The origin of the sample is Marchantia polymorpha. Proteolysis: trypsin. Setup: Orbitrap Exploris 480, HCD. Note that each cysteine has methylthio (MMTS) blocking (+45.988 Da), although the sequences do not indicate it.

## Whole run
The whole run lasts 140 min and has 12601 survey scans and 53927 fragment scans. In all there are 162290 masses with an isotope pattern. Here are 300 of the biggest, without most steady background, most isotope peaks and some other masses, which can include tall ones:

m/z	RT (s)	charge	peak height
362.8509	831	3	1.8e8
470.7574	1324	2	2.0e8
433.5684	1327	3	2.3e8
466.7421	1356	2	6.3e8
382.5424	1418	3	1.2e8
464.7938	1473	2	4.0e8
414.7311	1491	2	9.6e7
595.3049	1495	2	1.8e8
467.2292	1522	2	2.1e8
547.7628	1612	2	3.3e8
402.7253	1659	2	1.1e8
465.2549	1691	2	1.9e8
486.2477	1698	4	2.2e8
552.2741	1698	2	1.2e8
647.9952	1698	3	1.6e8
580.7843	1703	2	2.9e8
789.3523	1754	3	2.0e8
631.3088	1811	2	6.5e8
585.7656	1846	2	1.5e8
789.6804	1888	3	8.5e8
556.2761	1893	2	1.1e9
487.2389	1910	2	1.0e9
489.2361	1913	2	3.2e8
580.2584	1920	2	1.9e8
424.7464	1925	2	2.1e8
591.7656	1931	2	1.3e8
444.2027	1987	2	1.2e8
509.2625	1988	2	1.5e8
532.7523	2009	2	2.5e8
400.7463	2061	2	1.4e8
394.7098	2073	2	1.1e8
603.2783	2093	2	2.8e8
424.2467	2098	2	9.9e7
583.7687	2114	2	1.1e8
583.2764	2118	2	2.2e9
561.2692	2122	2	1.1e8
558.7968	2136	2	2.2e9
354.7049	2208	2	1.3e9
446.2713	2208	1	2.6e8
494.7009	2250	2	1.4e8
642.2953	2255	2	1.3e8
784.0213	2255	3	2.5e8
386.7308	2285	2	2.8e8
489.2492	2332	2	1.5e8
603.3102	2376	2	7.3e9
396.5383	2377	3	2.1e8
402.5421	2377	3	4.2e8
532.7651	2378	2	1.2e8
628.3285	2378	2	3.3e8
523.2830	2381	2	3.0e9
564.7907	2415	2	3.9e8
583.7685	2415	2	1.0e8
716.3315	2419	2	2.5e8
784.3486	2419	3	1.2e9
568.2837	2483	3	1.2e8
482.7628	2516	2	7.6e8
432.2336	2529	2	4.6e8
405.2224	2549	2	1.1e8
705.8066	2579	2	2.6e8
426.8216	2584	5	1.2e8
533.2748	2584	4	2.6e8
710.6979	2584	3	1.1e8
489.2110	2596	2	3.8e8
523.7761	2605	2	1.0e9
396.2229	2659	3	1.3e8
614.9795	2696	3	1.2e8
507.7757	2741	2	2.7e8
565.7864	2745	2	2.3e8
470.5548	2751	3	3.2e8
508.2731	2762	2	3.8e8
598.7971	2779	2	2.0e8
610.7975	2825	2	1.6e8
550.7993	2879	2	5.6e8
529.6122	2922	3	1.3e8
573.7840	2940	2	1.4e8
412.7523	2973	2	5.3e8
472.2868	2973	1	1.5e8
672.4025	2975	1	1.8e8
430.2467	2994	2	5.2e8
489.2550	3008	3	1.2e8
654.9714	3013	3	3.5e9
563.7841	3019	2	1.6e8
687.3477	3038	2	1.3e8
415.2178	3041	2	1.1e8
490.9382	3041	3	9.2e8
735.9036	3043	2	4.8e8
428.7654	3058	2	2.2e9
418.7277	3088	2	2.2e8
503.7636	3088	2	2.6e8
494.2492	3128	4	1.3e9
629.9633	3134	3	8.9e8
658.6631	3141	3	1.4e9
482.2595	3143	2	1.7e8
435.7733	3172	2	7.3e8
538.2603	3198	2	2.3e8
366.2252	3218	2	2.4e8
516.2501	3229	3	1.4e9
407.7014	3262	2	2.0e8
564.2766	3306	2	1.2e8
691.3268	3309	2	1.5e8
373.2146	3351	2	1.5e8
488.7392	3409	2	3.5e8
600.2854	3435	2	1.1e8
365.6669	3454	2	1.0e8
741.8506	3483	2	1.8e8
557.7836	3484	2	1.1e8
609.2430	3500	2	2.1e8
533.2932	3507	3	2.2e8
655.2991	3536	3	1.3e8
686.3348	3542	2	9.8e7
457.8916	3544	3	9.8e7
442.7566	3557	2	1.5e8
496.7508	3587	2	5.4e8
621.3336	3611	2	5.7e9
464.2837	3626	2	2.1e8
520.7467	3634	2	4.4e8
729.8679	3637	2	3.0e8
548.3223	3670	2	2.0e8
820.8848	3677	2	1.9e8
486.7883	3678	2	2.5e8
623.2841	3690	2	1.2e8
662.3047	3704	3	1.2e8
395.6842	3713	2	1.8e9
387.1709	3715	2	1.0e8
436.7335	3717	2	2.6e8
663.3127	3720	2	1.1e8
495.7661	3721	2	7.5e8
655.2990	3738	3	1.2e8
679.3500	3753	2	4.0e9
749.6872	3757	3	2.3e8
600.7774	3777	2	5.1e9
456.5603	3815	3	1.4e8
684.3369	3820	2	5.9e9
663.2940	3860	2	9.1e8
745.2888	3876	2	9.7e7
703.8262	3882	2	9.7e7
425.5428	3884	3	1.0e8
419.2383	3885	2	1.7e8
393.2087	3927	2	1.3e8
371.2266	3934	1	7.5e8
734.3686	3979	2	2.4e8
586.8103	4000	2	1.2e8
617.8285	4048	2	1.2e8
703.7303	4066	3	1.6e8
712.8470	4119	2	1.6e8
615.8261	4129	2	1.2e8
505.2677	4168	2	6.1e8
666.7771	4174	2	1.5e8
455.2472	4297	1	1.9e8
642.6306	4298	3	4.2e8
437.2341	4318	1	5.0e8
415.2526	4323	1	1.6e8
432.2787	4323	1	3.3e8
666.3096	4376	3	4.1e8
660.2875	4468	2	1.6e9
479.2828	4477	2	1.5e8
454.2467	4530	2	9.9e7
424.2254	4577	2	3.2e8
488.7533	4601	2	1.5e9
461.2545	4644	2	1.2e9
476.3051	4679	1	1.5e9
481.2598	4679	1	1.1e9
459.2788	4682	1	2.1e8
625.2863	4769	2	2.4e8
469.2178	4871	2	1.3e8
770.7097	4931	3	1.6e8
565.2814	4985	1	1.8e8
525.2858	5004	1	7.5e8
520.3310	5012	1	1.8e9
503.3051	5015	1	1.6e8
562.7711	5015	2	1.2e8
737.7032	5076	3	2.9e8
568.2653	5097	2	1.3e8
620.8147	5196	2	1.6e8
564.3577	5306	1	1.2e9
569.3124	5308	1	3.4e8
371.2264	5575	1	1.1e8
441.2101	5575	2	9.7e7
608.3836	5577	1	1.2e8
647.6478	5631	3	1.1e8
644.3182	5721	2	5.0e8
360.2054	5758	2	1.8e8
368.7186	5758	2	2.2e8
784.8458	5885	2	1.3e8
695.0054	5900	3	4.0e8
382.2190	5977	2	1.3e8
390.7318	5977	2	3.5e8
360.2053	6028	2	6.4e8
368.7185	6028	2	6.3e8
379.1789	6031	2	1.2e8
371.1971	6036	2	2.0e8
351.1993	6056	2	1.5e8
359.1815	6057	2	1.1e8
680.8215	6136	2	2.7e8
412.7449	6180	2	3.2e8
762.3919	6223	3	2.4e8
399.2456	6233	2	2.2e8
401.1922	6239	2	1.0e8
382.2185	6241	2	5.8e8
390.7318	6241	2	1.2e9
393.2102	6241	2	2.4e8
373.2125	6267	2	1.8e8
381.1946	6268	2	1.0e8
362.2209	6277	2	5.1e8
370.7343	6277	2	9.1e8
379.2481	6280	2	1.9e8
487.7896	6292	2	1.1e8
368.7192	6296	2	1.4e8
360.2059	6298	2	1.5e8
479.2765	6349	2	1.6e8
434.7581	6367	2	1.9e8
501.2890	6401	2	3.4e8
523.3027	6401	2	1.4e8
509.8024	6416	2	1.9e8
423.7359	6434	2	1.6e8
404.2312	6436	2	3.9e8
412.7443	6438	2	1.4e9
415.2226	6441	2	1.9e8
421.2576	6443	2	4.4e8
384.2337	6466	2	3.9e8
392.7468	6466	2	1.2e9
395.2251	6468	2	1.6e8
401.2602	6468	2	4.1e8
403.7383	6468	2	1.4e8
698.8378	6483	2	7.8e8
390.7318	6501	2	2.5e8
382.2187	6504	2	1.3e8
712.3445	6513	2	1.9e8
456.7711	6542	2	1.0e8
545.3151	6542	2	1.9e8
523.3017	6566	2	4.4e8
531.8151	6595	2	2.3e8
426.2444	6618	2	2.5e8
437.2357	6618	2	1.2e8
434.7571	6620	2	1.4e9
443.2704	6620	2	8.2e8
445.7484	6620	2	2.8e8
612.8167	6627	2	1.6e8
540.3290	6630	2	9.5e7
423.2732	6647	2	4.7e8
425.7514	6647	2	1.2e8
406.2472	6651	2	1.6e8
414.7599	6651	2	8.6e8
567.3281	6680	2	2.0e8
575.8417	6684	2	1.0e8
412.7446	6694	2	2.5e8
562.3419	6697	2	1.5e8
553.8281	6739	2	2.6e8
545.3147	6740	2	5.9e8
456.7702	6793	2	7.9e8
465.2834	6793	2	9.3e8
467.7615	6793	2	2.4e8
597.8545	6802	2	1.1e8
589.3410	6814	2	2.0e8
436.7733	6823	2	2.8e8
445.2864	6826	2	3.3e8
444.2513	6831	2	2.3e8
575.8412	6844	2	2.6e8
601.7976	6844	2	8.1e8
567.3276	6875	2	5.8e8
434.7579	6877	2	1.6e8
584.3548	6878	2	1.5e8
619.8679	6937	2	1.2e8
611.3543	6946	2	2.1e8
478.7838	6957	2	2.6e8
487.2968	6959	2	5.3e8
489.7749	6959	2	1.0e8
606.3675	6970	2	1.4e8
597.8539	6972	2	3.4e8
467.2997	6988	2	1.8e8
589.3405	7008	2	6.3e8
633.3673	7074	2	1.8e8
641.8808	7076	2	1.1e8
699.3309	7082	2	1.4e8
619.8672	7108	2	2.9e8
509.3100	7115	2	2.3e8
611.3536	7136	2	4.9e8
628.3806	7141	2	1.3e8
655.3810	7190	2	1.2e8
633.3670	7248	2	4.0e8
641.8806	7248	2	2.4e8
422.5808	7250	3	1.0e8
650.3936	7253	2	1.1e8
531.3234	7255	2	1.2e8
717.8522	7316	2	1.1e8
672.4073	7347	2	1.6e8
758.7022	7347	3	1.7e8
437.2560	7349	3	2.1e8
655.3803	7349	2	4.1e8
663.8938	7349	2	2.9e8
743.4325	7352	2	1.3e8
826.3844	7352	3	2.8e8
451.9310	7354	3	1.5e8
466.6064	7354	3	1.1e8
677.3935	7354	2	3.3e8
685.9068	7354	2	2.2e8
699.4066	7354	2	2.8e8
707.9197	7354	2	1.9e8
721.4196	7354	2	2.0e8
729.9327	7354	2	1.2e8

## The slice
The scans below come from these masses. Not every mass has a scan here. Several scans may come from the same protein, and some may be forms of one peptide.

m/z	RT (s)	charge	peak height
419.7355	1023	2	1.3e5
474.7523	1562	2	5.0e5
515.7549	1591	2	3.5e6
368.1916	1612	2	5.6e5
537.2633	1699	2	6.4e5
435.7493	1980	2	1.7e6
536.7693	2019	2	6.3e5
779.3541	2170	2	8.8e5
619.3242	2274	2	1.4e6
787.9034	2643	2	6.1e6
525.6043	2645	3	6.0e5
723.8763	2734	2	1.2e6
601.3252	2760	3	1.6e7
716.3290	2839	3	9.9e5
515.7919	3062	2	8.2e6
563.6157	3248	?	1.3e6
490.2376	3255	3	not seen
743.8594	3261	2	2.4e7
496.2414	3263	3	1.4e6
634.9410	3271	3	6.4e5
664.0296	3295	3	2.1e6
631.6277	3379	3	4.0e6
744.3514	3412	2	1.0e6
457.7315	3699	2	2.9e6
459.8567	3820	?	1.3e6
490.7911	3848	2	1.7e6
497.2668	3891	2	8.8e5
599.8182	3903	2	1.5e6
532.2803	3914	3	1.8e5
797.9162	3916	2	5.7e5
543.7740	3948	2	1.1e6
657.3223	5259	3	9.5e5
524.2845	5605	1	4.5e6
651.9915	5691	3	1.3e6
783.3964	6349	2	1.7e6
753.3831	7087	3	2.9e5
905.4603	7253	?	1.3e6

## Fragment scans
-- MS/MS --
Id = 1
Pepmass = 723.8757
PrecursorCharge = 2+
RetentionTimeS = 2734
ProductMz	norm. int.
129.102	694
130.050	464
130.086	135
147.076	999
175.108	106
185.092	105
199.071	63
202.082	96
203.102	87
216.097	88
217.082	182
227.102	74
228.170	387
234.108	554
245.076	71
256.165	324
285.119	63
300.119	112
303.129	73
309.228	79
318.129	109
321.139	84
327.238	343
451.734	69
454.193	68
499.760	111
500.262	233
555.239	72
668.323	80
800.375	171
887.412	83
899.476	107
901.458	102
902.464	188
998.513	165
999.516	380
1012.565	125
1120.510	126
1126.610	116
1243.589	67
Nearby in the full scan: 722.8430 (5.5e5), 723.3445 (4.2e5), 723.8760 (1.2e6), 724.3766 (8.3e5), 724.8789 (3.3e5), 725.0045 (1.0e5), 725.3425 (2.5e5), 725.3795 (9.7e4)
Candidate: VKVPEGSTTLNSSQ
ID confidence: 99%
What each peak is: y1 (147.076), y2 (234.108), y1-NH3 (130.050), b2 (228.170), b3 (327.238), y2-NH3 (217.082), y11 (1120.510), b10 (1012.565), b11 (1126.610), b9 (899.476), internal-TT-CO (175.108), internal-TT-H2O (185.092), internal-NS (202.082), y2-H2O (216.097), internal-TT (203.102), y3 (321.139), b3-H2O (309.228), internal-PE (227.102), y3-H2O (303.129)

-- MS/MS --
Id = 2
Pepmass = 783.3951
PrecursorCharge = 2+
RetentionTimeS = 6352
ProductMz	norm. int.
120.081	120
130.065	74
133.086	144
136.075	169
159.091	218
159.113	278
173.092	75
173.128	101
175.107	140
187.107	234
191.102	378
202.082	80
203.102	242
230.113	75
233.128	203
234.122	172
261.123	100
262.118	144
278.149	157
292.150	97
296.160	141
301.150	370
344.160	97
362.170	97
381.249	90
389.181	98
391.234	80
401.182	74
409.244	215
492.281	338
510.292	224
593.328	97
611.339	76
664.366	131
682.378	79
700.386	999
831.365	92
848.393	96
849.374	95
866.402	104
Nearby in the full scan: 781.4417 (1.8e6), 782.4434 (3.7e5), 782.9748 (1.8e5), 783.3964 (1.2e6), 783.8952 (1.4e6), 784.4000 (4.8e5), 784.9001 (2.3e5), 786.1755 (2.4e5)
Candidate: SVNFGPYTPPTITTA
ID confidence: 90%
What each peak is: y7 (700.386), y2 (191.102), b3 (301.150), a2 (159.113), internal-TT (203.102), b2 (187.107), internal-PPTIT (510.292), internal-PPTI (409.244), internal-PY-CO (233.128), internal-NF-CO (234.122), Y immonium (136.075), internal-TPP-H2O (278.149), internal-NF (262.118), internal-TPP (296.160), internal-TT-CO (175.107), F immonium (120.081), b8 (866.402), internal-PY (261.123), internal-PYT (362.170), internal-PYT-H2O (344.160), y3 (292.150), b8-H2O (848.393), b8-NH3 (849.374), y7-H2O (682.378), internal-PPTITT (611.339), y2-H2O (173.092)

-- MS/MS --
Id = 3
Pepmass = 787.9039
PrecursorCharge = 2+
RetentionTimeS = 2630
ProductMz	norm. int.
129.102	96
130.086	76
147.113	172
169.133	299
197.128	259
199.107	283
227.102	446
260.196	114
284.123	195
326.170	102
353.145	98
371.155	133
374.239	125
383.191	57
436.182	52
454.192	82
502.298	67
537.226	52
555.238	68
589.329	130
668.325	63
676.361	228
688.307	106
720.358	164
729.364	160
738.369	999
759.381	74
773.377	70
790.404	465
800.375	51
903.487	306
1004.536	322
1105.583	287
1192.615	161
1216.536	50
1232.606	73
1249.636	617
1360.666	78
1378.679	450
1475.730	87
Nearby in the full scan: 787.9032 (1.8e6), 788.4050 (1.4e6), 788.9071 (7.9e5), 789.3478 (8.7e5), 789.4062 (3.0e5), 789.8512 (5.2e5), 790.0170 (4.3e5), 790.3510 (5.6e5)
Candidate: VPEGSTTLNSSQNLK
ID confidence: 99%
What each peak is: y14^2 (738.369), y12 (1249.636), y7 (790.404), y13 (1378.679), internal-PE (227.102), y9 (1004.536), y8 (903.487), a2 (169.133), y10 (1105.583), internal-PE-CO (199.107), b2 (197.128), y6 (676.361), internal-PEG (284.123), y1 (147.113), y11 (1192.615), y14-H2O^2 (729.364), internal-PEGS (371.155), y5 (589.329), y3 (374.239), y2 (260.196), b3 (326.170), y1-H2O (129.102), y14 (1475.730), y13-H2O (1360.666), y1-NH3 (130.086), y12-NH3 (1232.606), y7-NH3 (773.377), y4 (502.298), b4 (383.191)

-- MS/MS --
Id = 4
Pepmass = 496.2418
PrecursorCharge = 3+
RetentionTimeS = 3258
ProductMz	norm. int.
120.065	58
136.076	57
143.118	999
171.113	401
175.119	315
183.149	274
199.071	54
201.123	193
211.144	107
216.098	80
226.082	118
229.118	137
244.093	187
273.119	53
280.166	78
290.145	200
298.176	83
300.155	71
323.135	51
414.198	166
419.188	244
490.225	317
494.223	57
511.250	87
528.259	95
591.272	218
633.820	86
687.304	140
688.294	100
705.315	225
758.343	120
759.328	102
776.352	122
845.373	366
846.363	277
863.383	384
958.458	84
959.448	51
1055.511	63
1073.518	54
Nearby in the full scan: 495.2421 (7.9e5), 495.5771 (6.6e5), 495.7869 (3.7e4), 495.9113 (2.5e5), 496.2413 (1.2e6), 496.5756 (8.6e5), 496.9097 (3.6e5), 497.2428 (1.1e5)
Candidate: AVENPLSANTAEDR
ID confidence: 99%
What each peak is: a2 (143.118), b2 (171.113), y8 (863.383), y8-H2O (845.373), y4 (490.225), y1 (175.119), y8-NH3 (846.363), internal-PL-CO (183.149), y3 (419.188), y6 (705.315), y5 (591.272), y2 (290.145), internal-LS (201.123), internal-EN (244.093), b4 (414.198), y6-H2O (687.304), internal-VE (229.118), y7 (776.352), y7-H2O (758.343), internal-EN-H2O (226.082), internal-PL (211.144), y7-NH3 (759.328), y6-NH3 (688.294), y10-H2O^2 (528.259), b5 (511.250), y9-H2O (958.458), internal-PLS (298.176), internal-NT (216.098), internal-PLS-H2O (280.166), b3 (300.155), y10-H2O (1055.511), b5-NH3 (494.223), y10 (1073.518), y2-NH3 (273.119), y9-NH3 (959.448)

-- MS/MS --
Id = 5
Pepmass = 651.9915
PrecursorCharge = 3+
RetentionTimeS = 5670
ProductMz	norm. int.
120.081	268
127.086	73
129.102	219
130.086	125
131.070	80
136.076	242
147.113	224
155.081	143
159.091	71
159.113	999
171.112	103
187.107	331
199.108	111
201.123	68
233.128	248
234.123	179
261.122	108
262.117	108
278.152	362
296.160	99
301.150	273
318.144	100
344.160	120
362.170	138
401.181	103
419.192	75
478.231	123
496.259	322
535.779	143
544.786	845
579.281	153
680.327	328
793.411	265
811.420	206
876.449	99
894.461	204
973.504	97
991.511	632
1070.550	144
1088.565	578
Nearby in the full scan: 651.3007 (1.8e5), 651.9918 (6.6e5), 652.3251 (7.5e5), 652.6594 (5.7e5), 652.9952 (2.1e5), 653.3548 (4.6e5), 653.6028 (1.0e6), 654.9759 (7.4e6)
Against scan 2, the neutral mass is about 388.18 Da heavier. Recurring here: that scan's b2 and b3. Shifted by that mass: that scan's y2 to 579.281 (y5 here), y3 to 680.327 (y6 here), y7 to 1088.565 (y10 here).
Candidate: SVNFGPYTPPTITTAEMK
ID confidence: 99%
What each peak is: a2 (159.113), y10^2 (544.786), y9 (991.511), y10 (1088.565), y2 (278.152), b2 (187.107), y6 (680.327), y9^2 (496.259), b3 (301.150), F immonium (120.081), y7 (793.411), internal-PY-CO (233.128), Y immonium (136.076), y1 (147.113), y1-H2O (129.102), y8 (894.461), internal-NF-CO (234.123), y5 (579.281), y10-H2O (1070.550), internal-GP (155.081), y10-H2O^2 (535.779), internal-PYT (362.170), y1-NH3 (130.086), y4 (478.231), internal-PYT-H2O (344.160), internal-TP (199.108), internal-PY (261.122), internal-NF (262.117), internal-TP-CO (171.112), internal-GPY (318.144), y8-H2O (876.449), internal-TPP (296.160), y9-H2O (973.504), internal-GPYT (419.192), internal-GP-CO (127.086)

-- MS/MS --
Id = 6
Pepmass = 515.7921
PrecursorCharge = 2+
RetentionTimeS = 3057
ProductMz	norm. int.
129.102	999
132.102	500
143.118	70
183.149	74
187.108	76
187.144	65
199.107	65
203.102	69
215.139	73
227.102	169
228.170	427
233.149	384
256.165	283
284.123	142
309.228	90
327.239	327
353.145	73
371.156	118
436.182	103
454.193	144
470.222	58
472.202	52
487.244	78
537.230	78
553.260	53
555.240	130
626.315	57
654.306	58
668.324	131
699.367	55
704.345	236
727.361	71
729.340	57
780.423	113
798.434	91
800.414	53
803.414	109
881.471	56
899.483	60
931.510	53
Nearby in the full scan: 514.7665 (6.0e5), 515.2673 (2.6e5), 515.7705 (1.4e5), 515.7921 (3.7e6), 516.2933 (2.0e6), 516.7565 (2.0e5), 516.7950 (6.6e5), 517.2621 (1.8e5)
Compared with scan 1, the neutral mass is about 416.17 Da lighter. Shared peaks include scan 1's b2, b3 and b9. Moved by the same mass: that scan's y11 to 704.345 (y7 here).
Candidate: VKVPEGSTTL
ID confidence: 99%
What each peak is: y1 (132.102), b2 (228.170), y2 (233.149), b3 (327.239), y7 (704.345), internal-PE (227.102), internal-PEG (284.123), internal-PEGS (371.156), b8-H2O (780.423), y8 (803.414), b8 (798.434), b3-H2O (309.228), y2-H2O (215.139), internal-TT (203.102), internal-PE-CO (199.107), b9 (899.483), b9-H2O (881.471), y9 (931.510), internal-PEGST (472.202)

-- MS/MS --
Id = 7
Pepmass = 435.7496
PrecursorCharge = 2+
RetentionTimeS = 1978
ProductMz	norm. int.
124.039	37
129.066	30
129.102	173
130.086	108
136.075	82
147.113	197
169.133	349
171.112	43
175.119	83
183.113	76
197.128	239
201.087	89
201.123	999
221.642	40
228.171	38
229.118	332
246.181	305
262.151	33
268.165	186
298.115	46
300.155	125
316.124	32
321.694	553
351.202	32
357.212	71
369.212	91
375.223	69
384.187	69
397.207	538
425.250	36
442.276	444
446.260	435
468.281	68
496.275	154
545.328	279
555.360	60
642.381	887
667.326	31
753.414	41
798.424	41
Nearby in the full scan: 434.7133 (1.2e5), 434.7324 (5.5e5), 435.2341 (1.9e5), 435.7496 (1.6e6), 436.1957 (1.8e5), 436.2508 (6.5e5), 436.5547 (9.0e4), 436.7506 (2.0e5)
Candidate: VEPVAEVK
ID confidence: 98%
What each peak is: a2 (201.123), y6 (642.381), y6^2 (321.694), internal-EPVA (397.207), y4 (446.260), internal-PV-CO (169.133), b2 (229.118), y2 (246.181), y5 (545.328), internal-PV (197.128), y1 (147.113), internal-PVA (268.165), y1-H2O (129.102), b5 (496.275), internal-VAE (300.155), y1-NH3 (130.086), internal-AE (201.087), y3-H2O (357.212), y3 (375.223), a5 (468.281), internal-VA (171.112), y7-H2O (753.414), y2-H2O (228.171)

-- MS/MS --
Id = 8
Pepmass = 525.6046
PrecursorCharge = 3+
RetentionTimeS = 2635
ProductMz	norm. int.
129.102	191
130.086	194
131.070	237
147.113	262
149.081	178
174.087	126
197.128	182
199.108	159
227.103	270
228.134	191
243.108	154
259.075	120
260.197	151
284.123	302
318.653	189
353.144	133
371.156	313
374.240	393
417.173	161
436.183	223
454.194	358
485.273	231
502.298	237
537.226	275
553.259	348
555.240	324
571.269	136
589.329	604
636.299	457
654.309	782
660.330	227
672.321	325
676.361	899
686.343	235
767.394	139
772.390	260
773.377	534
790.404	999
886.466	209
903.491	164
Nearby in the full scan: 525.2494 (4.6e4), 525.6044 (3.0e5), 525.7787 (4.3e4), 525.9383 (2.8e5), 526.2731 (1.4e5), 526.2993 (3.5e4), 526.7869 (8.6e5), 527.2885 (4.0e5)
The same neutral mass as scan 3, in a different charge state and at about the same time. The peaks in common include scan 3's y1, y2, y3, y4, y5, y6, y7 and y8.
Candidate: VPEGSTTLNSSQNLK
ID confidence: 99%
What each peak is: y7 (790.404), y6 (676.361), b7-H2O (654.309), y5 (589.329), y7-NH3 (773.377), y3 (374.240), b6-H2O (553.259), b7 (672.321), internal-PEGS (371.156), internal-PEG (284.123), internal-PE (227.103), y1 (147.113), y7-H2O (772.390), y4 (502.298), y4-NH3 (485.273), y8-NH3 (886.466), y1-NH3 (130.086), y1-H2O (129.102), internal-LN (228.134), b2 (197.128), y8 (903.491), internal-NSSQ (417.173), internal-PE-CO (199.108), internal-QN (243.108), y2 (260.197), b8-H2O (767.394), b6 (571.269)

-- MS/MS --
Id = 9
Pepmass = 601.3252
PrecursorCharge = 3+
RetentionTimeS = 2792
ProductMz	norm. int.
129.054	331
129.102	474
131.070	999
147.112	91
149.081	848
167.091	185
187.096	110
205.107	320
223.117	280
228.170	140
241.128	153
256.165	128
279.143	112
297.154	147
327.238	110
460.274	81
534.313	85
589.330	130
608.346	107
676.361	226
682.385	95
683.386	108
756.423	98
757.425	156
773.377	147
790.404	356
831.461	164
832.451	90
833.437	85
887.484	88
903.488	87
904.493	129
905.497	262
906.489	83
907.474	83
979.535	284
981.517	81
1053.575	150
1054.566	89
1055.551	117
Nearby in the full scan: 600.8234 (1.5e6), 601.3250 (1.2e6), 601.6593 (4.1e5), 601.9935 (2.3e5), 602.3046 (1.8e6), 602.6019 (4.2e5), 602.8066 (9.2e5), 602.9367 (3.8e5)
Compared with scan 3, this peptide measures about 227.16 Da heavier. Recurring here: that scan's y1, y5, y6, y7 and y8.
Candidate: VKVPEGSTTLNSSQNLK
ID confidence: 90%
What each peak is: y1-H2O (129.102), y7 (790.404), y6 (676.361), y7-NH3 (773.377), b2 (228.170), y5 (589.330), b3 (327.238), y1 (147.112), y8 (903.488)

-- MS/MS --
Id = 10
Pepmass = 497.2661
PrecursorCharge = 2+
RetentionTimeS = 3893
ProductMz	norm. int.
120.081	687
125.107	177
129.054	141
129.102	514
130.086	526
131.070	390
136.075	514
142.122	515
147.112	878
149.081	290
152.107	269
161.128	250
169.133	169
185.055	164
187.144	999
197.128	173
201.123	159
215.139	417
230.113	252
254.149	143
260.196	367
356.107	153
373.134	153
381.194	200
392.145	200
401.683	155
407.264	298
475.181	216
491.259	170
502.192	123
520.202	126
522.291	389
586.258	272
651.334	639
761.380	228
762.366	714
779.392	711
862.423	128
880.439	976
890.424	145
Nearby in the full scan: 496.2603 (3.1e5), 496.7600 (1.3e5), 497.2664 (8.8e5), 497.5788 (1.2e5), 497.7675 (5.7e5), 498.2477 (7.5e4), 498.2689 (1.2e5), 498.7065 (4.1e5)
Candidate: LTQEDFLK
ID confidence: 99%
What each peak is: a2 (187.144), y7 (880.439), y1 (147.112), y6-NH3 (762.366), y6 (779.392), F immonium (120.081), y5 (651.334), y1-NH3 (130.086), y1-H2O (129.102), b2 (215.139), y4 (522.291), y2 (260.196), y3 (407.264), internal-TQ (230.113), y6-H2O (761.380), y6-H2O^2 (381.194), internal-EDF (392.145), b2-H2O (197.128), internal-QED (373.134), y7-H2O (862.423), internal-QEDF (520.202)

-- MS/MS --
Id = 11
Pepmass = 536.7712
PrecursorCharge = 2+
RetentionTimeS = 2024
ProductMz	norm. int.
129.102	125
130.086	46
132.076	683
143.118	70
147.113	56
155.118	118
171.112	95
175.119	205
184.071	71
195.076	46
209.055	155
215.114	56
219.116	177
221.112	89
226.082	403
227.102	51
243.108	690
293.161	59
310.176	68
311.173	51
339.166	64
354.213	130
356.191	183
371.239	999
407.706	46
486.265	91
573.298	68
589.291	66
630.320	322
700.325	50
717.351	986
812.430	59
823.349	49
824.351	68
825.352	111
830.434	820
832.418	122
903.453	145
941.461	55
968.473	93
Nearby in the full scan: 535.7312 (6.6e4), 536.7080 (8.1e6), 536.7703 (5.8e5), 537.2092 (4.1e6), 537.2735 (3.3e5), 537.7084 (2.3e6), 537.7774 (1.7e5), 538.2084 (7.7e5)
Candidate: NQLSGSDPVR
ID confidence: 99%
What each peak is: y3 (371.239), y7 (717.351), y8 (830.434), b2 (243.108), b2-NH3 (226.082), y6 (630.320), y1 (175.119), b3 (356.191), y3-NH3 (354.213), y4 (486.265), y5 (573.298), b3-NH3 (339.166), y8-H2O (812.430), a2 (215.114), y9-NH3 (941.461), y7-NH3 (700.325)

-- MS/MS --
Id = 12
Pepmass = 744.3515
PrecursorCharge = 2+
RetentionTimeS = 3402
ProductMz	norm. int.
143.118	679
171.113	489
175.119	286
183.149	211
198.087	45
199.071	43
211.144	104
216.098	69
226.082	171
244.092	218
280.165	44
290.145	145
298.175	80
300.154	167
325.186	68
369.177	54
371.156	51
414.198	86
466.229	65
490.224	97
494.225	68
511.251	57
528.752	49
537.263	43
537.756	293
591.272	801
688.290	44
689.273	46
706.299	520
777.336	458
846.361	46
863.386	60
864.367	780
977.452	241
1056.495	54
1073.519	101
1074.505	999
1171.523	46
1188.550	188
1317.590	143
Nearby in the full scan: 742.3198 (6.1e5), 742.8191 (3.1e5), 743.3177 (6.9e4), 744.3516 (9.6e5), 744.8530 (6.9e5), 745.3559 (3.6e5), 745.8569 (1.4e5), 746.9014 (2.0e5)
Against scan 4, this peptide measures about 0.98 Da heavier. The peaks in common include scan 4's b2, b3, b4, b5, y1, y2, y4 and y5. Shifted by that mass: that scan's y6 to 706.299, y7 to 777.336, y8 to 864.367, y10 to 1074.505.
Candidate: AVENPLSAN[+0.9840]TAEDR
ID confidence: 99%
What each peak is: y10 (1074.505), y5 (591.272), y8 (864.367), a2 (143.118), y6 (706.299), b2 (171.113), y7 (777.336), y10^2 (537.756), y1 (175.119), y9 (977.452), internal-EN (244.092), internal-PL-CO (183.149), y11 (1188.550), internal-EN-H2O (226.082), b3 (300.154), y2 (290.145), y12 (1317.590), internal-PL (211.144), y4 (490.224), b4 (414.198), internal-PLS (298.175), internal-EN-CO (216.098), internal-NPL (325.186), b5-NH3 (494.225), b5 (511.251), y10-H2O (1056.495), y10-H2O^2 (528.752), y6-NH3 (689.273), y11-NH3 (1171.523), y8-H2O (846.361), internal-PLS-H2O (280.165), y6-H2O (688.290)

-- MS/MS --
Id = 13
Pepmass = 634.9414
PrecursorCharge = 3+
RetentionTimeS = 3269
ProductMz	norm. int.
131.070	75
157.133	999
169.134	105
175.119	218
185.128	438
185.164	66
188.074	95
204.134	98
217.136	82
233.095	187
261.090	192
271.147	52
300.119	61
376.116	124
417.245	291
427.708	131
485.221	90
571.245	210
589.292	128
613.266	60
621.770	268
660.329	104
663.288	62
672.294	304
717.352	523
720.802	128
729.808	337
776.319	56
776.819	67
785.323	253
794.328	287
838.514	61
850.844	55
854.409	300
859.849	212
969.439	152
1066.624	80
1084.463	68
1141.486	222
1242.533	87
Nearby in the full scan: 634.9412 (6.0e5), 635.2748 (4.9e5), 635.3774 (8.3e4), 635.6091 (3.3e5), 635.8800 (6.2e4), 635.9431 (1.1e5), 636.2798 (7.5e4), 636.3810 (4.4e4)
Candidate: ALMEDTTGDDHGAGDLER
ID confidence: 99%
What each peak is: a2 (157.133), y7 (717.352), b2 (185.128), y14^2 (729.808), y13^2 (672.294), y8 (854.409), y3 (417.245), y15^2 (794.328), y12^2 (621.770), y15-H2O^2 (785.323), y11 (1141.486), y1 (175.119), y16^2 (859.849), y11^2 (571.245), internal-ME (261.090), internal-ME-CO (233.095), y9 (969.439), y8^2 (427.708), y5 (589.292), y14-H2O^2 (720.802), internal-MED (376.116), y6 (660.329), y9^2 (485.221), y12 (1242.533), y10 (1084.463), y13-H2O^2 (663.288), y16-H2O^2 (850.844)

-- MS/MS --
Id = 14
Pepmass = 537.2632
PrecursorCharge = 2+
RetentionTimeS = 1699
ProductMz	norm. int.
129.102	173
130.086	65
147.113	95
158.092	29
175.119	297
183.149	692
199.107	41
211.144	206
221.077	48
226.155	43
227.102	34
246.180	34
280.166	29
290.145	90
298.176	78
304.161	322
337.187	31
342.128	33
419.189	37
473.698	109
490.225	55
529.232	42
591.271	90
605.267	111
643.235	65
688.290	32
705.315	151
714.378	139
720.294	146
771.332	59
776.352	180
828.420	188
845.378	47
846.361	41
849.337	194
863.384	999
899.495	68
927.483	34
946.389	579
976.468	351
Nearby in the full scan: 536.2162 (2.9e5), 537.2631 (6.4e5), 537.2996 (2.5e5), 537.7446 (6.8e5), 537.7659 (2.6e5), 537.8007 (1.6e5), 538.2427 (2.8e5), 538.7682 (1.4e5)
Relative to scan 4, this peptide measures about 413.19 Da lighter. Recurring here: scan 4's y1, y2, y3, y4, y5, y6, y7 and y8.
Candidate: PLSANTAEDR
ID confidence: 99%
What each peak is: y8 (863.384), a2 (183.149), y9 (976.468), y1 (175.119), b2 (211.144), y7 (776.352), y6 (705.315), y5 (591.271), y2 (290.145), b3 (298.176), y4 (490.225), y8-H2O (845.378), y8-NH3 (846.361), y3 (419.189), y6-NH3 (688.290), y1-NH3 (158.092), b3-H2O (280.166)

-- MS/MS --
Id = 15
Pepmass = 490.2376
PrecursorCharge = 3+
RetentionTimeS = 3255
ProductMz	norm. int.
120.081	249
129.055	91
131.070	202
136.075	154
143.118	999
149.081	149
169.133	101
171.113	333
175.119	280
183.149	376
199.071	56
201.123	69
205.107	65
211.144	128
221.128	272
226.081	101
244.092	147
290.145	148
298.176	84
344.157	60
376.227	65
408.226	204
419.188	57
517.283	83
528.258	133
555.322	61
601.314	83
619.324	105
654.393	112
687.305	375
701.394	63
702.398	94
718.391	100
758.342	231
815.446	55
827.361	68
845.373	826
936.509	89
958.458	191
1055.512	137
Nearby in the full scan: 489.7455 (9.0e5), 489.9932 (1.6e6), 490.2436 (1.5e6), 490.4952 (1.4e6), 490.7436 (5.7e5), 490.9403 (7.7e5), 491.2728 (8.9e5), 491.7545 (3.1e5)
Compared with scan 4, this peptide measures about 18.01 Da lighter. The peaks in common include that scan's b2, y1, y2 and y3. Moved by the same mass: that scan's y6 to 687.305, y7 to 758.342, y8 to 845.373, y10 to 1055.512.
Candidate: AVENPLSANT[-18.0106]AEDR
ID confidence: 85%
Other candidates: other, 15%
What each peak is: a2 (143.118), y8 (845.373), internal-PL-CO (183.149), y6 (687.305), b2 (171.113), y1 (175.119), y7 (758.342), y9 (958.458), y2 (290.145), internal-EN (244.092), y10 (1055.512), y10^2 (528.258), internal-PL (211.144), internal-EN-H2O (226.081), internal-PLS (298.176), internal-LS (201.123), y8-H2O (827.361), y6^2 (344.157), y3 (419.188)

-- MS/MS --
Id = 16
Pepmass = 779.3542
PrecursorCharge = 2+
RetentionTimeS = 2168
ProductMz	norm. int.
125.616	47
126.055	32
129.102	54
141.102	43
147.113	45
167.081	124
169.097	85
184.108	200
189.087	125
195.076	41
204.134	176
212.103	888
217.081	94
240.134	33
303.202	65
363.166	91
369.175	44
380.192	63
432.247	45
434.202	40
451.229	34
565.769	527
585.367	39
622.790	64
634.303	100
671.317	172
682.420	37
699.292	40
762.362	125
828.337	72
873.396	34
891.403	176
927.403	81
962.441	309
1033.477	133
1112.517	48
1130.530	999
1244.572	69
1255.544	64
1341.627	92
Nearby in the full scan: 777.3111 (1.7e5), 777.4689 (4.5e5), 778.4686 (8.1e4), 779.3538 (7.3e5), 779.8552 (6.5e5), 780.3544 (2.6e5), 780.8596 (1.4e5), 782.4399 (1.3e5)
Candidate: SEPNPAAEQSDEVGK
ID confidence: 99%
What each peak is: y11 (1130.530), internal-PN (212.103), y11^2 (565.769), y9 (962.441), internal-PN-CO (184.108), y2 (204.134), y8 (891.403), y13^2 (671.317), y10 (1033.477), y7 (762.362), a2 (189.087), y6 (634.303), b2 (217.081), y13 (1341.627), internal-PA (169.097), y12 (1244.572), y3 (303.202), y12^2 (622.790), internal-PNPA (380.192), y1-H2O (129.102), y11-H2O (1112.517), y4 (432.247), y1 (147.113), internal-PAAE (369.175), internal-PA-CO (141.102), y8-H2O (873.396), internal-PNPAA (451.229), internal-PAA (240.134)

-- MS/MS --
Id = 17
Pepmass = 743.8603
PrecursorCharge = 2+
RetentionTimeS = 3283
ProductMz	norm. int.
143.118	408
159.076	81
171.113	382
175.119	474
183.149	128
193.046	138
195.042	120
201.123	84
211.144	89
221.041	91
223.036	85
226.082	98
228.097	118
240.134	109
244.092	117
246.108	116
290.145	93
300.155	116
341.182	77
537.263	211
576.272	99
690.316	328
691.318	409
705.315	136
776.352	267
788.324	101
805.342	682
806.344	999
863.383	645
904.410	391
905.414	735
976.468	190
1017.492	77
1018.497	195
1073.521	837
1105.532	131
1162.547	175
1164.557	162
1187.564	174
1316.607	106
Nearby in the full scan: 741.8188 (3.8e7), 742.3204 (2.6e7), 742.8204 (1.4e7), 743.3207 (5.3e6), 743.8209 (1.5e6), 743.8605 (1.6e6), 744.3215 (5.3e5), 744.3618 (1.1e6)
Same neutral mass as scan 4, in a different charge state and at about the same time. Recurring here: that scan's b2, b3, y1, y2, y6, y7, y8 and y10.
Candidate: AVENPLSANTAEDR
ID confidence: 99%
What each peak is: y10 (1073.521), y8 (863.383), y1 (175.119), a2 (143.118), b2 (171.113), y7 (776.352), y10^2 (537.263), y9 (976.468), y11 (1187.564), y6 (705.315), internal-PL-CO (183.149), internal-EN (244.092), b3 (300.155), y12 (1316.607), internal-EN-H2O (226.082), y2 (290.145), internal-PL (211.144), internal-LS (201.123), internal-SA (159.076)

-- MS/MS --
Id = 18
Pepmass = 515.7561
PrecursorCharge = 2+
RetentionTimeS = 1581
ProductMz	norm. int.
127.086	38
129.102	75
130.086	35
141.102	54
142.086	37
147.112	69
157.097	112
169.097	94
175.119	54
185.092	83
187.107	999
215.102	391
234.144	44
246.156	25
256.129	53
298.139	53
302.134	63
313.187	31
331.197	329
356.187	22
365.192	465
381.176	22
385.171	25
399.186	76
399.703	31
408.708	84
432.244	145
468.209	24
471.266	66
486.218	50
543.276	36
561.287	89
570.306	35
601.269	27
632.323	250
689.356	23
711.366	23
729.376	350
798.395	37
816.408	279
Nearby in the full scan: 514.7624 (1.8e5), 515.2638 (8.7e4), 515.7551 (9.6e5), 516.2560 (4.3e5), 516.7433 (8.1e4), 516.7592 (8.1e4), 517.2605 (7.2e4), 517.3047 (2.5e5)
Candidate: DVSPAETPSK
ID confidence: 99%
What each peak is: a2 (187.107), y7^2 (365.192), b2 (215.102), y7 (729.376), y3 (331.197), y8 (816.408), y6 (632.323), y4 (432.244), internal-SP-CO (157.097), internal-PA (169.097), y5 (561.287), y8^2 (408.708), internal-SP (185.092), b4 (399.186), y1-H2O (129.102), y1 (147.112), b3 (302.134), internal-PA-CO (141.102), internal-PAE (298.139), internal-SPA (256.129), y2 (234.144), y8-H2O (798.395), y5-H2O (543.276), y1-NH3 (130.086), y8-H2O^2 (399.703), y3-H2O (313.187), internal-SPAE (385.171), y7-H2O (711.366), b4-H2O (381.176), y7-H2O^2 (356.187)

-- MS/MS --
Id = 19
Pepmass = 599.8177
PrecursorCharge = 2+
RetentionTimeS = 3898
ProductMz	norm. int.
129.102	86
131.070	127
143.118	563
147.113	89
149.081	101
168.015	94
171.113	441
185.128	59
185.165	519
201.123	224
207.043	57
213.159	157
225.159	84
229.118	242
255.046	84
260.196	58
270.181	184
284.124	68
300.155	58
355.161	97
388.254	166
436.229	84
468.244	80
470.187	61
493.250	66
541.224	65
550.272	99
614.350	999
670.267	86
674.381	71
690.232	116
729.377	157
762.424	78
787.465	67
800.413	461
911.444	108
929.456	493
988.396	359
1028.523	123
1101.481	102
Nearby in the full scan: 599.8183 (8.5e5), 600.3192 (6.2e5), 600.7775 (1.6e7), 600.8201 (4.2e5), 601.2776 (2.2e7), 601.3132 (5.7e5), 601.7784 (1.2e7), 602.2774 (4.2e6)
Candidate: GLVEADPEGALK
ID confidence: 99%
What each peak is: y6 (614.350), a2 (143.118), internal-LV-CO (185.165), y9 (929.456), y8 (800.413), b2 (171.113), internal-VE (229.118), internal-VE-CO (201.123), b3 (270.181), y4 (388.254), internal-LV (213.159), y7 (729.377), y10 (1028.523), y9-H2O (911.444), internal-PEGA (355.161), y1 (147.113), y1-H2O (129.102), internal-PEGAL (468.244), internal-ADP (284.124), internal-AL (185.128), y2 (260.196), internal-VEA (300.155)

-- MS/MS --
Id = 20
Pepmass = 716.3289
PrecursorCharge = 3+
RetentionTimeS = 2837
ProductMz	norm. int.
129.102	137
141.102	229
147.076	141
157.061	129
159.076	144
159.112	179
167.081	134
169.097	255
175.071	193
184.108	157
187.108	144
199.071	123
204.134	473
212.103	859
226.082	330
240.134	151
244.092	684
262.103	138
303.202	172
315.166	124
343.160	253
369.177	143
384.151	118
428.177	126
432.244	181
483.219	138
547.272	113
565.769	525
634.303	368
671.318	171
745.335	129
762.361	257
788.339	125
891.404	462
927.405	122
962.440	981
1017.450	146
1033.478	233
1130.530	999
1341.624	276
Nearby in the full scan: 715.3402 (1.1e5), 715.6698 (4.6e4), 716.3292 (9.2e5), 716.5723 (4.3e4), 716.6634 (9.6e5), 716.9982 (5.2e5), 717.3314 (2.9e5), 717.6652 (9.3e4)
Against scan 16, the neutral mass is about 589.27 Da heavier. The peaks in common include that scan's y7, y8, y9, y10, y11, y11^2, y13 and y13^2.
Candidate: SSSVSAASEPNPAAEQSDEVGK
ID confidence: 99%
What each peak is: y11 (1130.530), y9 (962.440), internal-PN (212.103), b3-H2O (244.092), y11^2 (565.769), y2 (204.134), y8 (891.404), y6 (634.303), y13 (1341.624), y7 (762.361), internal-PA (169.097), b4-H2O (343.160), y10 (1033.478), internal-PA-CO (141.102), b2 (175.071), y4 (432.244), y3 (303.202), y13^2 (671.318), internal-PN-CO (184.108), internal-PAA (240.134), b11 (1017.450), internal-SA (159.076), y2-NH3 (187.108), internal-PAAE (369.177), a2 (147.076), b3 (262.103), y1-H2O (129.102), y7-NH3 (745.335), b2-H2O (157.061), internal-SEPN (428.177), b9-H2O (788.339), y5 (547.272)

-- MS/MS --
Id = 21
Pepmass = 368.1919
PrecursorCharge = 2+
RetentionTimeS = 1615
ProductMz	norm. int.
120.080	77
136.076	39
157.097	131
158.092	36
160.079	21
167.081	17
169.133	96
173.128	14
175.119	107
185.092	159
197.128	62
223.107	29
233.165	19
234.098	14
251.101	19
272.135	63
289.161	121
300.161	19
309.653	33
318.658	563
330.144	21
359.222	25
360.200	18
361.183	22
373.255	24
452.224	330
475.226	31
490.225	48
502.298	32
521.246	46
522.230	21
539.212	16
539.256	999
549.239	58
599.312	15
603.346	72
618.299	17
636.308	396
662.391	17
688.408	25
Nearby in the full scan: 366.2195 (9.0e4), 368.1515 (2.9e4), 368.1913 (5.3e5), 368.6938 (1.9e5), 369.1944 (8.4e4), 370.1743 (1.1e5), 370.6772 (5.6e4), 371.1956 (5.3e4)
Candidate: VPSYGGR
ID confidence: 99%
What each peak is: y5 (539.256), y6^2 (318.658), y6 (636.308), y4 (452.224), internal-PS (185.092), internal-PS-CO (157.097), y3 (289.161), y1 (175.119), a2 (169.133), y3-NH3 (272.135), b2 (197.128), y5-H2O (521.246), Y immonium (136.076), y1-NH3 (158.092), y6-H2O^2 (309.653), internal-SY-CO (223.107), y5-NH3 (522.230), internal-SY (251.101), internal-PS-H2O (167.081), y6-H2O (618.299)

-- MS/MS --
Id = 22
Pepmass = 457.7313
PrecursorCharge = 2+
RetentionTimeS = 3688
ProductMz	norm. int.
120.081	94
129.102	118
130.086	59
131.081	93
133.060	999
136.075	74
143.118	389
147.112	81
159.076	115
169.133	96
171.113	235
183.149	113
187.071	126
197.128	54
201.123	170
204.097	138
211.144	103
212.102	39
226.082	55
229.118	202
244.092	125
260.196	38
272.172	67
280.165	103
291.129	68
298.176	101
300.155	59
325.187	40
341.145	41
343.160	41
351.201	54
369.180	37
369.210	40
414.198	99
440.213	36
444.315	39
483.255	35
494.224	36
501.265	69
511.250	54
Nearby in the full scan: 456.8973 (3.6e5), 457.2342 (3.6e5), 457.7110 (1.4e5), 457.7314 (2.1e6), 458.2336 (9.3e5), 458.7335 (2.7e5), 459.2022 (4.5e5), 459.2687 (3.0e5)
Against scan 4, the neutral mass is about 572.26 Da lighter. The peaks in common include that scan's b2, b3, b4 and b5. Shifted by that mass: scan 4's y6 to 133.060 (y1 here), y7 to 204.097 (y2 here), y8 to 291.129 (y3 here), y10 to 501.265 (y5 here).
Candidate: AVENPLSAN
ID confidence: 99%
What each peak is: y1 (133.060), a2 (143.118), b2 (171.113), internal-VE (229.118), internal-LS (201.123), y2 (204.097), y2-NH3 (187.071), internal-EN (244.092), internal-SA (159.076), internal-PL-CO (183.149), internal-PLS-H2O (280.165), internal-PL (211.144), internal-PLS (298.176), b4 (414.198), internal-SA-CO (131.081), y5 (501.265), y3 (291.129), b3 (300.155), internal-EN-H2O (226.082), b5 (511.250), internal-VEN (343.160), internal-ENP (341.145), internal-PLSA (369.210), internal-NPL (325.187), internal-NP (212.102), internal-VENP (440.213), b5-NH3 (494.224), y5-H2O (483.255)

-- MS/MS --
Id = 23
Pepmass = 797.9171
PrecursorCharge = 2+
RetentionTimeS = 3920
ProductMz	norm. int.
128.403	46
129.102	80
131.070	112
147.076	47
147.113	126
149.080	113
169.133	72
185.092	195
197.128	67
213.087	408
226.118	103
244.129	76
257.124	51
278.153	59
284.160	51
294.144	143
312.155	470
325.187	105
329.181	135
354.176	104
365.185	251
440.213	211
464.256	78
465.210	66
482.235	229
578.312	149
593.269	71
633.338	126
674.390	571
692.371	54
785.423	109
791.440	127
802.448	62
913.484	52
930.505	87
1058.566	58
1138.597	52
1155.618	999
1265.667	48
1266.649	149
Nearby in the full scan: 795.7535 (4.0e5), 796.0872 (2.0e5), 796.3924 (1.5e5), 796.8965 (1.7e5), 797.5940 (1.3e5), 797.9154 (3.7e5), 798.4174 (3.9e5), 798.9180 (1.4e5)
Candidate: DPVQPQQQPLVSMK
ID confidence: 99%
What each peak is: y10 (1155.618), y6 (674.390), b3 (312.155), b2 (213.087), y3 (365.185), internal-QPQQ (482.235), b4 (440.213), a2 (185.092), y11-NH3 (1266.649), y10^2 (578.312), b3-H2O (294.144), y1 (147.113), y11-H2O^2 (633.338), y7-NH3 (785.423), internal-PVQ (325.187), internal-QPQ (354.176), internal-QP (226.118), y8 (930.505), y1-H2O (129.102), y4 (464.256), internal-PV-CO (169.133), internal-PV (197.128), y7 (802.448), y2 (278.153), y9 (1058.566), internal-PQQQPL (692.371), y10-NH3 (1138.597), y8-NH3 (913.484), a3 (284.160), internal-QQ (257.124), y11-H2O (1265.667)

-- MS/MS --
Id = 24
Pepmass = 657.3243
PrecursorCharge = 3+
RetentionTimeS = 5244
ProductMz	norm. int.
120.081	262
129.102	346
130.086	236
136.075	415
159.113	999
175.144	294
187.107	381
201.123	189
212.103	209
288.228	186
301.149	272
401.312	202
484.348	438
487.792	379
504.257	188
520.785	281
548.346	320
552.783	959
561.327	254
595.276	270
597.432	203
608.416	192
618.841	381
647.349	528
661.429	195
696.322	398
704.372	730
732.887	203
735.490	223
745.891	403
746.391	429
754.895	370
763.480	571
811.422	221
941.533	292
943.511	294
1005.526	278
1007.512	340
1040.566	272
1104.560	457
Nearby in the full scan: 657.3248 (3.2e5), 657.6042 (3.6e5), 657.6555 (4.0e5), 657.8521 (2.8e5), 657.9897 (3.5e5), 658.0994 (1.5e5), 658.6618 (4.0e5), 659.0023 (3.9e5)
Compared with scan 5, the neutral mass is about 16.00 Da heavier. Recurring here: scan 5's b2 and b3. Shifted by that mass, divided by the ion's charge: scan 5's y5 to 595.276, y6 to 696.322, y9 to 1007.512, y9^2 to 504.257, y10 to 1104.560.
Candidate: SVNFGPYTPPTITTAEM[+15.9949]K
ID confidence: 90%
What each peak is: a2 (159.113), y10^2 (552.783), y10 (1104.560), Y immonium (136.075), y6 (696.322), b2 (187.107), y1-H2O (129.102), y9 (1007.512), y9-CH4SO (943.511), y10-CH4SO^2 (520.785), b3 (301.149), y10-CH4SO (1040.566), y5 (595.276), F immonium (120.081), y1-NH3 (130.086), y9^2 (504.257)

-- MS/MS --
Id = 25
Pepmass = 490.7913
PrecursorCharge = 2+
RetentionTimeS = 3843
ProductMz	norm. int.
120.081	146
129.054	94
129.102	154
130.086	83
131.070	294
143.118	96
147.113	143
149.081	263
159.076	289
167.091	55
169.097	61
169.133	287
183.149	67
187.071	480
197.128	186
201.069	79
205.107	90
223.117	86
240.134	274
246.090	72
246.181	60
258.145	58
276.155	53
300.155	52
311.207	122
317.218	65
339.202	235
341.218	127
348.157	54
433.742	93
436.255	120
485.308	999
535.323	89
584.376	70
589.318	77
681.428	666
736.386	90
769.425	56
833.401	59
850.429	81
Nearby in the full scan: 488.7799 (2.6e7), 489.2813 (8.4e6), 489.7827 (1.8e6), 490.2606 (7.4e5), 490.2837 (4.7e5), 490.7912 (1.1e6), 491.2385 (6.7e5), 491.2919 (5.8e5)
Candidate: DALPVPAAVK
ID confidence: 99%
What each peak is: y5 (485.308), y7 (681.428), b2 (187.071), a2 (159.076), internal-PV-CO (169.133), internal-PAA (240.134), internal-VPAA (339.202), internal-PV (197.128), y1-H2O (129.102), y1 (147.113), y7^2 (341.218), internal-PVPAA (436.255), internal-PVPAAV (535.323), y1-NH3 (130.086), y6 (584.376), y3 (317.218), internal-PA (169.097), y2 (246.181), b3 (300.155)

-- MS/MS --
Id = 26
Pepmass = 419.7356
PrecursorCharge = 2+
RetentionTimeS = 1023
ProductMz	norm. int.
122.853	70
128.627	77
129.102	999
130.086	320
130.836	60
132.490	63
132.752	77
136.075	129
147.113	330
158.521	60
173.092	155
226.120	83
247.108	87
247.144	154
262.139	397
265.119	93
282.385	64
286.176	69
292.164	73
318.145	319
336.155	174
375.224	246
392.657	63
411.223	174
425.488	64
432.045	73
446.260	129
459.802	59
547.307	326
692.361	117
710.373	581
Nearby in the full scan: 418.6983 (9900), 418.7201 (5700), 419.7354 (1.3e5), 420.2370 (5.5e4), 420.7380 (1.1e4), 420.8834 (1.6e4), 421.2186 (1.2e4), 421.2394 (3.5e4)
Candidate: KYTAIDK
ID confidence: 99%
What each peak is: y1-H2O (129.102), y6 (710.373), y2 (262.139), y1 (147.113), y5 (547.307), y1-NH3 (130.086), internal-YTA-H2O (318.145), y3 (375.224), internal-YTA (336.155), p-NH3^2 (411.223), internal-TA (173.092), y4 (446.260), Y immonium (136.075), b6 (692.361), internal-YT (265.119), internal-YT-H2O (247.108), b2 (292.164), internal-TAI (286.176)

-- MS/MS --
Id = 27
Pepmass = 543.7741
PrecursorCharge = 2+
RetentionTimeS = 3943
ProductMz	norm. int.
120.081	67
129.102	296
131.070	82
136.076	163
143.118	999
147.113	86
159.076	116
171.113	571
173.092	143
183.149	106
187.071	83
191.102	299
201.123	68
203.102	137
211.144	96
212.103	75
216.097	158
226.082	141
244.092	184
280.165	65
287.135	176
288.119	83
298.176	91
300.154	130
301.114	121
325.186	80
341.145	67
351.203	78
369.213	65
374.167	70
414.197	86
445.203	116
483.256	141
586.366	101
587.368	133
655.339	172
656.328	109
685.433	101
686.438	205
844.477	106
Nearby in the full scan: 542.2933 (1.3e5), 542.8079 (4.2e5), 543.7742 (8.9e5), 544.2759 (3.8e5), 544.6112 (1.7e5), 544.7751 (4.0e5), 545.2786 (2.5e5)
Against scan 22, this peptide measures about 172.09 Da heavier. Recurring here: that scan's b2, b3 and b4.
Candidate: AVENPLSANTA
ID confidence: 75%
Other candidates: other, 25%
What each peak is: a2 (143.118), b2 (171.113), y2 (191.102), internal-EN (244.092), y3-H2O (287.135), y7-H2O (655.339), internal-NT (216.097), y2-H2O (173.092), internal-EN-H2O (226.082), internal-PLSAN (483.256), b3 (300.154), y5-H2O (445.203), internal-SA (159.076), y7-NH3 (656.328), internal-PL-CO (183.149), internal-PL (211.144), internal-PLS (298.176), b4 (414.197), y3-NH3 (288.119), internal-NPL (325.186), internal-NP (212.103), internal-SANT (374.167), internal-LS (201.123), internal-ENP (341.145), internal-PLS-H2O (280.165), internal-PLSA (369.213)

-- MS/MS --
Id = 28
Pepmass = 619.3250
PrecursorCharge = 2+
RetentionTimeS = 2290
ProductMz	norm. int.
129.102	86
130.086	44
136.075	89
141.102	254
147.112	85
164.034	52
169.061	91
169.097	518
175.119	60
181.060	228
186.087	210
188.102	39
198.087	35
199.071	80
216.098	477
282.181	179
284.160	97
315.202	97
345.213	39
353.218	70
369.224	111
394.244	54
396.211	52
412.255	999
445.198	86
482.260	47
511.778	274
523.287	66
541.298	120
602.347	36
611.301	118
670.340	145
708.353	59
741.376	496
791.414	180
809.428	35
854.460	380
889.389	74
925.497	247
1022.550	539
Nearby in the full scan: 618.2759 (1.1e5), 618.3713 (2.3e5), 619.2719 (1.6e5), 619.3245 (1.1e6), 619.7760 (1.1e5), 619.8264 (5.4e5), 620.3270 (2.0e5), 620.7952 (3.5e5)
Candidate: SQPAIAEEPPAK
ID confidence: 99%
What each peak is: y4 (412.255), y10 (1022.550), internal-PA (169.097), y7 (741.376), b2 (216.098), y8 (854.460), y10^2 (511.778), internal-PA-CO (141.102), y9 (925.497), internal-PAI (282.181), y6 (670.340), y5 (541.298), internal-PAIAEE (611.301), y3 (315.202), y1-H2O (129.102), y1 (147.112), b2-NH3 (199.071), internal-PAIA (353.218), y5-H2O (523.287), y4-H2O (394.244), internal-PAIAE (482.260), y1-NH3 (130.086), a2 (188.102), b2-H2O (198.087)

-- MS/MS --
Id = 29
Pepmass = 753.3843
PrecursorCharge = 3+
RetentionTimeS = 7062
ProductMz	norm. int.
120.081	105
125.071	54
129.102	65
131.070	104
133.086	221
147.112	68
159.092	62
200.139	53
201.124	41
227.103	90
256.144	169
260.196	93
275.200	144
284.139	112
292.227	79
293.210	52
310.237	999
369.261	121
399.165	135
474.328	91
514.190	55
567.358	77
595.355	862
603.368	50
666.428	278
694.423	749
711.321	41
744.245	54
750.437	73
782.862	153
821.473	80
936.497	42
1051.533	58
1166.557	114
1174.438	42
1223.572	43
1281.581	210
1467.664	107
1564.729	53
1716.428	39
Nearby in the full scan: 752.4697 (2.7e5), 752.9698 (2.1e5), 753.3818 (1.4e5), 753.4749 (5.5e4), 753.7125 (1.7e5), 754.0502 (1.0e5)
Candidate: RVIPEVPWDDDDAFETILK
ID confidence: 99%
What each peak is: b5 (595.355), b6 (694.423), a6 (666.428), y11 (1281.581), internal-PW-CO (256.144), y13^2 (782.862), internal-PWD (399.165), b3 (369.261), y10 (1166.557), internal-PW (284.139), y12 (1467.664), b2-NH3^2 (120.081), y2 (260.196), y4 (474.328), internal-PE (227.103), y7 (821.473), a5 (567.358), y6 (750.437), y1 (147.112), y1-H2O (129.102), W immonium (159.092), y9 (1051.533), internal-PWDD (514.190), internal-PWDDDD (744.245), y13 (1564.729), y5 (603.368), y8 (936.497)

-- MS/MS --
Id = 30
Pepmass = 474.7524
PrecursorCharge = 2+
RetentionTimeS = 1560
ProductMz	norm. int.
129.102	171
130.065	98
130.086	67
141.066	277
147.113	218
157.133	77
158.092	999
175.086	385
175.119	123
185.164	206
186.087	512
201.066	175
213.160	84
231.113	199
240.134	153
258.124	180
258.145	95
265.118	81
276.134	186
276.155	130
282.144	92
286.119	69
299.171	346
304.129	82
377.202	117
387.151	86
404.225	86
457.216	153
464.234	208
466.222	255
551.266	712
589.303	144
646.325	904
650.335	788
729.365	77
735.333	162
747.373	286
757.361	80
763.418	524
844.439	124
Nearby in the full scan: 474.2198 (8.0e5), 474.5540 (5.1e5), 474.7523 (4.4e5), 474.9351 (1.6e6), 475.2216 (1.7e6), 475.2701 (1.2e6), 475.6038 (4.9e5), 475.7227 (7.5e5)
Candidate: NALVSSTEK
ID confidence: 99%
What each peak is: a2 (158.092), y6 (650.335), y5 (551.266), y7 (763.418), b2 (186.087), b3 (299.171), y1 (147.113), y4 (464.234), internal-LV-CO (185.164), y5^2 (276.134), y1-H2O (129.102), y2 (276.155), y3 (377.202), y2-H2O (258.145), b3-NH3 (282.144), internal-LV (213.160), y1-NH3 (130.086)

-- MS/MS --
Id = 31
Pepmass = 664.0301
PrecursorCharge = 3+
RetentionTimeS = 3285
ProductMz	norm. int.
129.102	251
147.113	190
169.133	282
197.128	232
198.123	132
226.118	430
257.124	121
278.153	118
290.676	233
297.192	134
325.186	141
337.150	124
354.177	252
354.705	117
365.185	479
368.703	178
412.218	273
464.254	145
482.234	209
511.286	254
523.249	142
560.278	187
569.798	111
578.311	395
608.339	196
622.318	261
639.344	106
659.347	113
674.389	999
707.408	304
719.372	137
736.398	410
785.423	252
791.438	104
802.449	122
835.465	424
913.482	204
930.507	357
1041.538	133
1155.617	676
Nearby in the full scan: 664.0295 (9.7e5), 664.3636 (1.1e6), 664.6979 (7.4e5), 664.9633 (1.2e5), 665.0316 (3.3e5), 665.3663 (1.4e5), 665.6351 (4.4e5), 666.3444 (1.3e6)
Against scan 23, this peptide measures about 395.25 Da heavier. Shared peaks include that scan's y2, y3, y4, y6, y7, y8, y10 and y10^2. Moved by the same mass: scan 23's b2 to 608.339 (b6 here), b3 to 707.408 (b7 here), b4 to 835.465 (b8 here).
Candidate: VPAKDPVQPQQQPLVSMK
ID confidence: 99%
What each peak is: y6 (674.389), y10 (1155.617), y3 (365.185), internal-QP (226.118), b8 (835.465), y10^2 (578.311), y8 (930.507), b7 (707.408), a2 (169.133), internal-PAKD (412.218), b5 (511.286), internal-QPQ (354.177), y7-NH3 (785.423), y1-H2O (129.102), b2 (197.128), internal-QPQQ (482.234), y8-NH3 (913.482), b6 (608.339), y1 (147.113), y4 (464.254), internal-PVQ (325.186), internal-PAK (297.192), y9-NH3 (1041.538), internal-QP-CO (198.123), y7 (802.449), internal-QQ (257.124), y2 (278.153), y10-NH3^2 (569.798)

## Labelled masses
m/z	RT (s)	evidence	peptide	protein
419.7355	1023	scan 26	KYTAIDK	COP9 signalosome complex subunit 2 (A0A176VM67)
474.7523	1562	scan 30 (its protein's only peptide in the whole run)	NALVSSTEK	acetate--CoA ligase (A0A176WHU6) (rests on one peptide)
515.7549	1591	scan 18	DVSPAETPSK	RNA helicase (A0A176VDJ7)
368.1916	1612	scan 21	VPSYGGR	MI domain-containing protein (A0A176VIT2)
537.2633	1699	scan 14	PLSANTAEDR	Uncharacterized protein (A0A176VCA7)
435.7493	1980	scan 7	VEPVAEVK	MI domain-containing protein (A0A176VIT2)
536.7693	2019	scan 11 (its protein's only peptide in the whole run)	NQLSGSDPVR	protein-serine/threonine phosphatase (A0AAF6BVH8) (rests on one peptide)
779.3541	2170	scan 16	SEPNPAAEQSDEVGK	C3H1-type domain-containing protein (A0A176WS34)
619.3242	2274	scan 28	SQPAIAEEPPAK	C3H1-type domain-containing protein (A0A176WS34)
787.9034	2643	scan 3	VPEGSTTLNSSQNLK	Uncharacterized protein (A0A176VCA7)
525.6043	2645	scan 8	VPEGSTTLNSSQNLK	Uncharacterized protein (A0A176VCA7)
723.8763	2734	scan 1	VKVPEGSTTLNSSQ	Uncharacterized protein (A0A176VCA7)
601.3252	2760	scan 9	VKVPEGSTTLNSSQNLK	Uncharacterized protein (A0A176VCA7)
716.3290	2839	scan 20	SSSVSAASEPNPAAEQSDEVGK	C3H1-type domain-containing protein (A0A176WS34)
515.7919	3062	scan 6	VKVPEGSTTL	Uncharacterized protein (A0A176VCA7)
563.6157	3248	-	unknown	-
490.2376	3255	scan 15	AVENPLSANT[-18.0106]AEDR	Uncharacterized protein (A0A176VCA7)
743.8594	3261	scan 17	AVENPLSANTAEDR	Uncharacterized protein (A0A176VCA7)
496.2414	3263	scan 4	AVENPLSANTAEDR	Uncharacterized protein (A0A176VCA7)
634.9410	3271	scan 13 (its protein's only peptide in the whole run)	ALMEDTTGDDHGAGDLER	Maltose excess protein 1-like, chloroplastic (A0A176W0U9) (rests on one peptide)
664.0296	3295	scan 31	VPAKDPVQPQQQPLVSMK	Uncharacterized protein (A0A176VCA7)
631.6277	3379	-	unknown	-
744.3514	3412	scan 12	AVENPLSAN[+0.9840]TAEDR	Uncharacterized protein (A0A176VCA7)
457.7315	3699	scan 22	AVENPLSAN	Uncharacterized protein (A0A176VCA7)
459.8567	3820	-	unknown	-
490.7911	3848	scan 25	DALPVPAAVK	C3H1-type domain-containing protein (A0A176WS34)
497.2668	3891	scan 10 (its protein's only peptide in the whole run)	LTQEDFLK	rRNA adenine N(6)-methyltransferase (A0A176VN13) (rests on one peptide)
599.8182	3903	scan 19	GLVEADPEGALK	COP9 signalosome complex subunit 2 (A0A176VM67)
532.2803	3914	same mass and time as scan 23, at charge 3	DPVQPQQQPLVSMK	Uncharacterized protein (A0A176VCA7)
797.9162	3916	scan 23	DPVQPQQQPLVSMK	Uncharacterized protein (A0A176VCA7)
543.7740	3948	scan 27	AVENPLSANTA (uncertain)	Uncharacterized protein (A0A176VCA7), if the peptide is right
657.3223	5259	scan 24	SVNFGPYTPPTITTAEM[+15.9949]K	Uncharacterized protein (A0A176VCA7)
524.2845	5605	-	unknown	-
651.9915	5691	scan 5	SVNFGPYTPPTITTAEMK	Uncharacterized protein (A0A176VCA7)
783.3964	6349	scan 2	SVNFGPYTPPTITTA	Uncharacterized protein (A0A176VCA7)
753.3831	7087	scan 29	RVIPEVPWDDDDAFETILK	RNA helicase (A0A176VDJ7)
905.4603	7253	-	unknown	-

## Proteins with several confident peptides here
- Scans 1, 2, 3, 4, 5, 6, 8, 9, 12, 14, 15, 17, 22, 23, 24 and 31: 11 peptides of Uncharacterized protein (AXG93_163s1270, A0A176VCA7). These scans cover residues 1264-1277, 1280-1296, 1303-1320 and 1331-1348 of its 1384 residues. Scan 27 may belong here too.
- Scans 7 and 21: 2 peptides of MI domain-containing protein (AXG93_2964s1260, A0A176VIT2). These scans cover residues 304-310 and 828-835 of its 1434 residues.
- Scans 16, 20, 25 and 28: 4 peptides of C3H1-type domain-containing protein (AXG93_1278s1110, A0A176WS34). These scans cover residues 28-39, 52-73 and 142-151 of its 783 residues.
- Scans 18 and 29: 2 peptides of RNA helicase (AXG93_1923s1700, A0A176VDJ7). These scans cover residues 59-68 and 525-543 of its 548 residues.
- Scans 19 and 26: 2 peptides of COP9 signalosome complex subunit 2 (AXG93_3719s1030, A0A176VM67). These scans cover residues 36-47 and 417-423 of its 440 residues.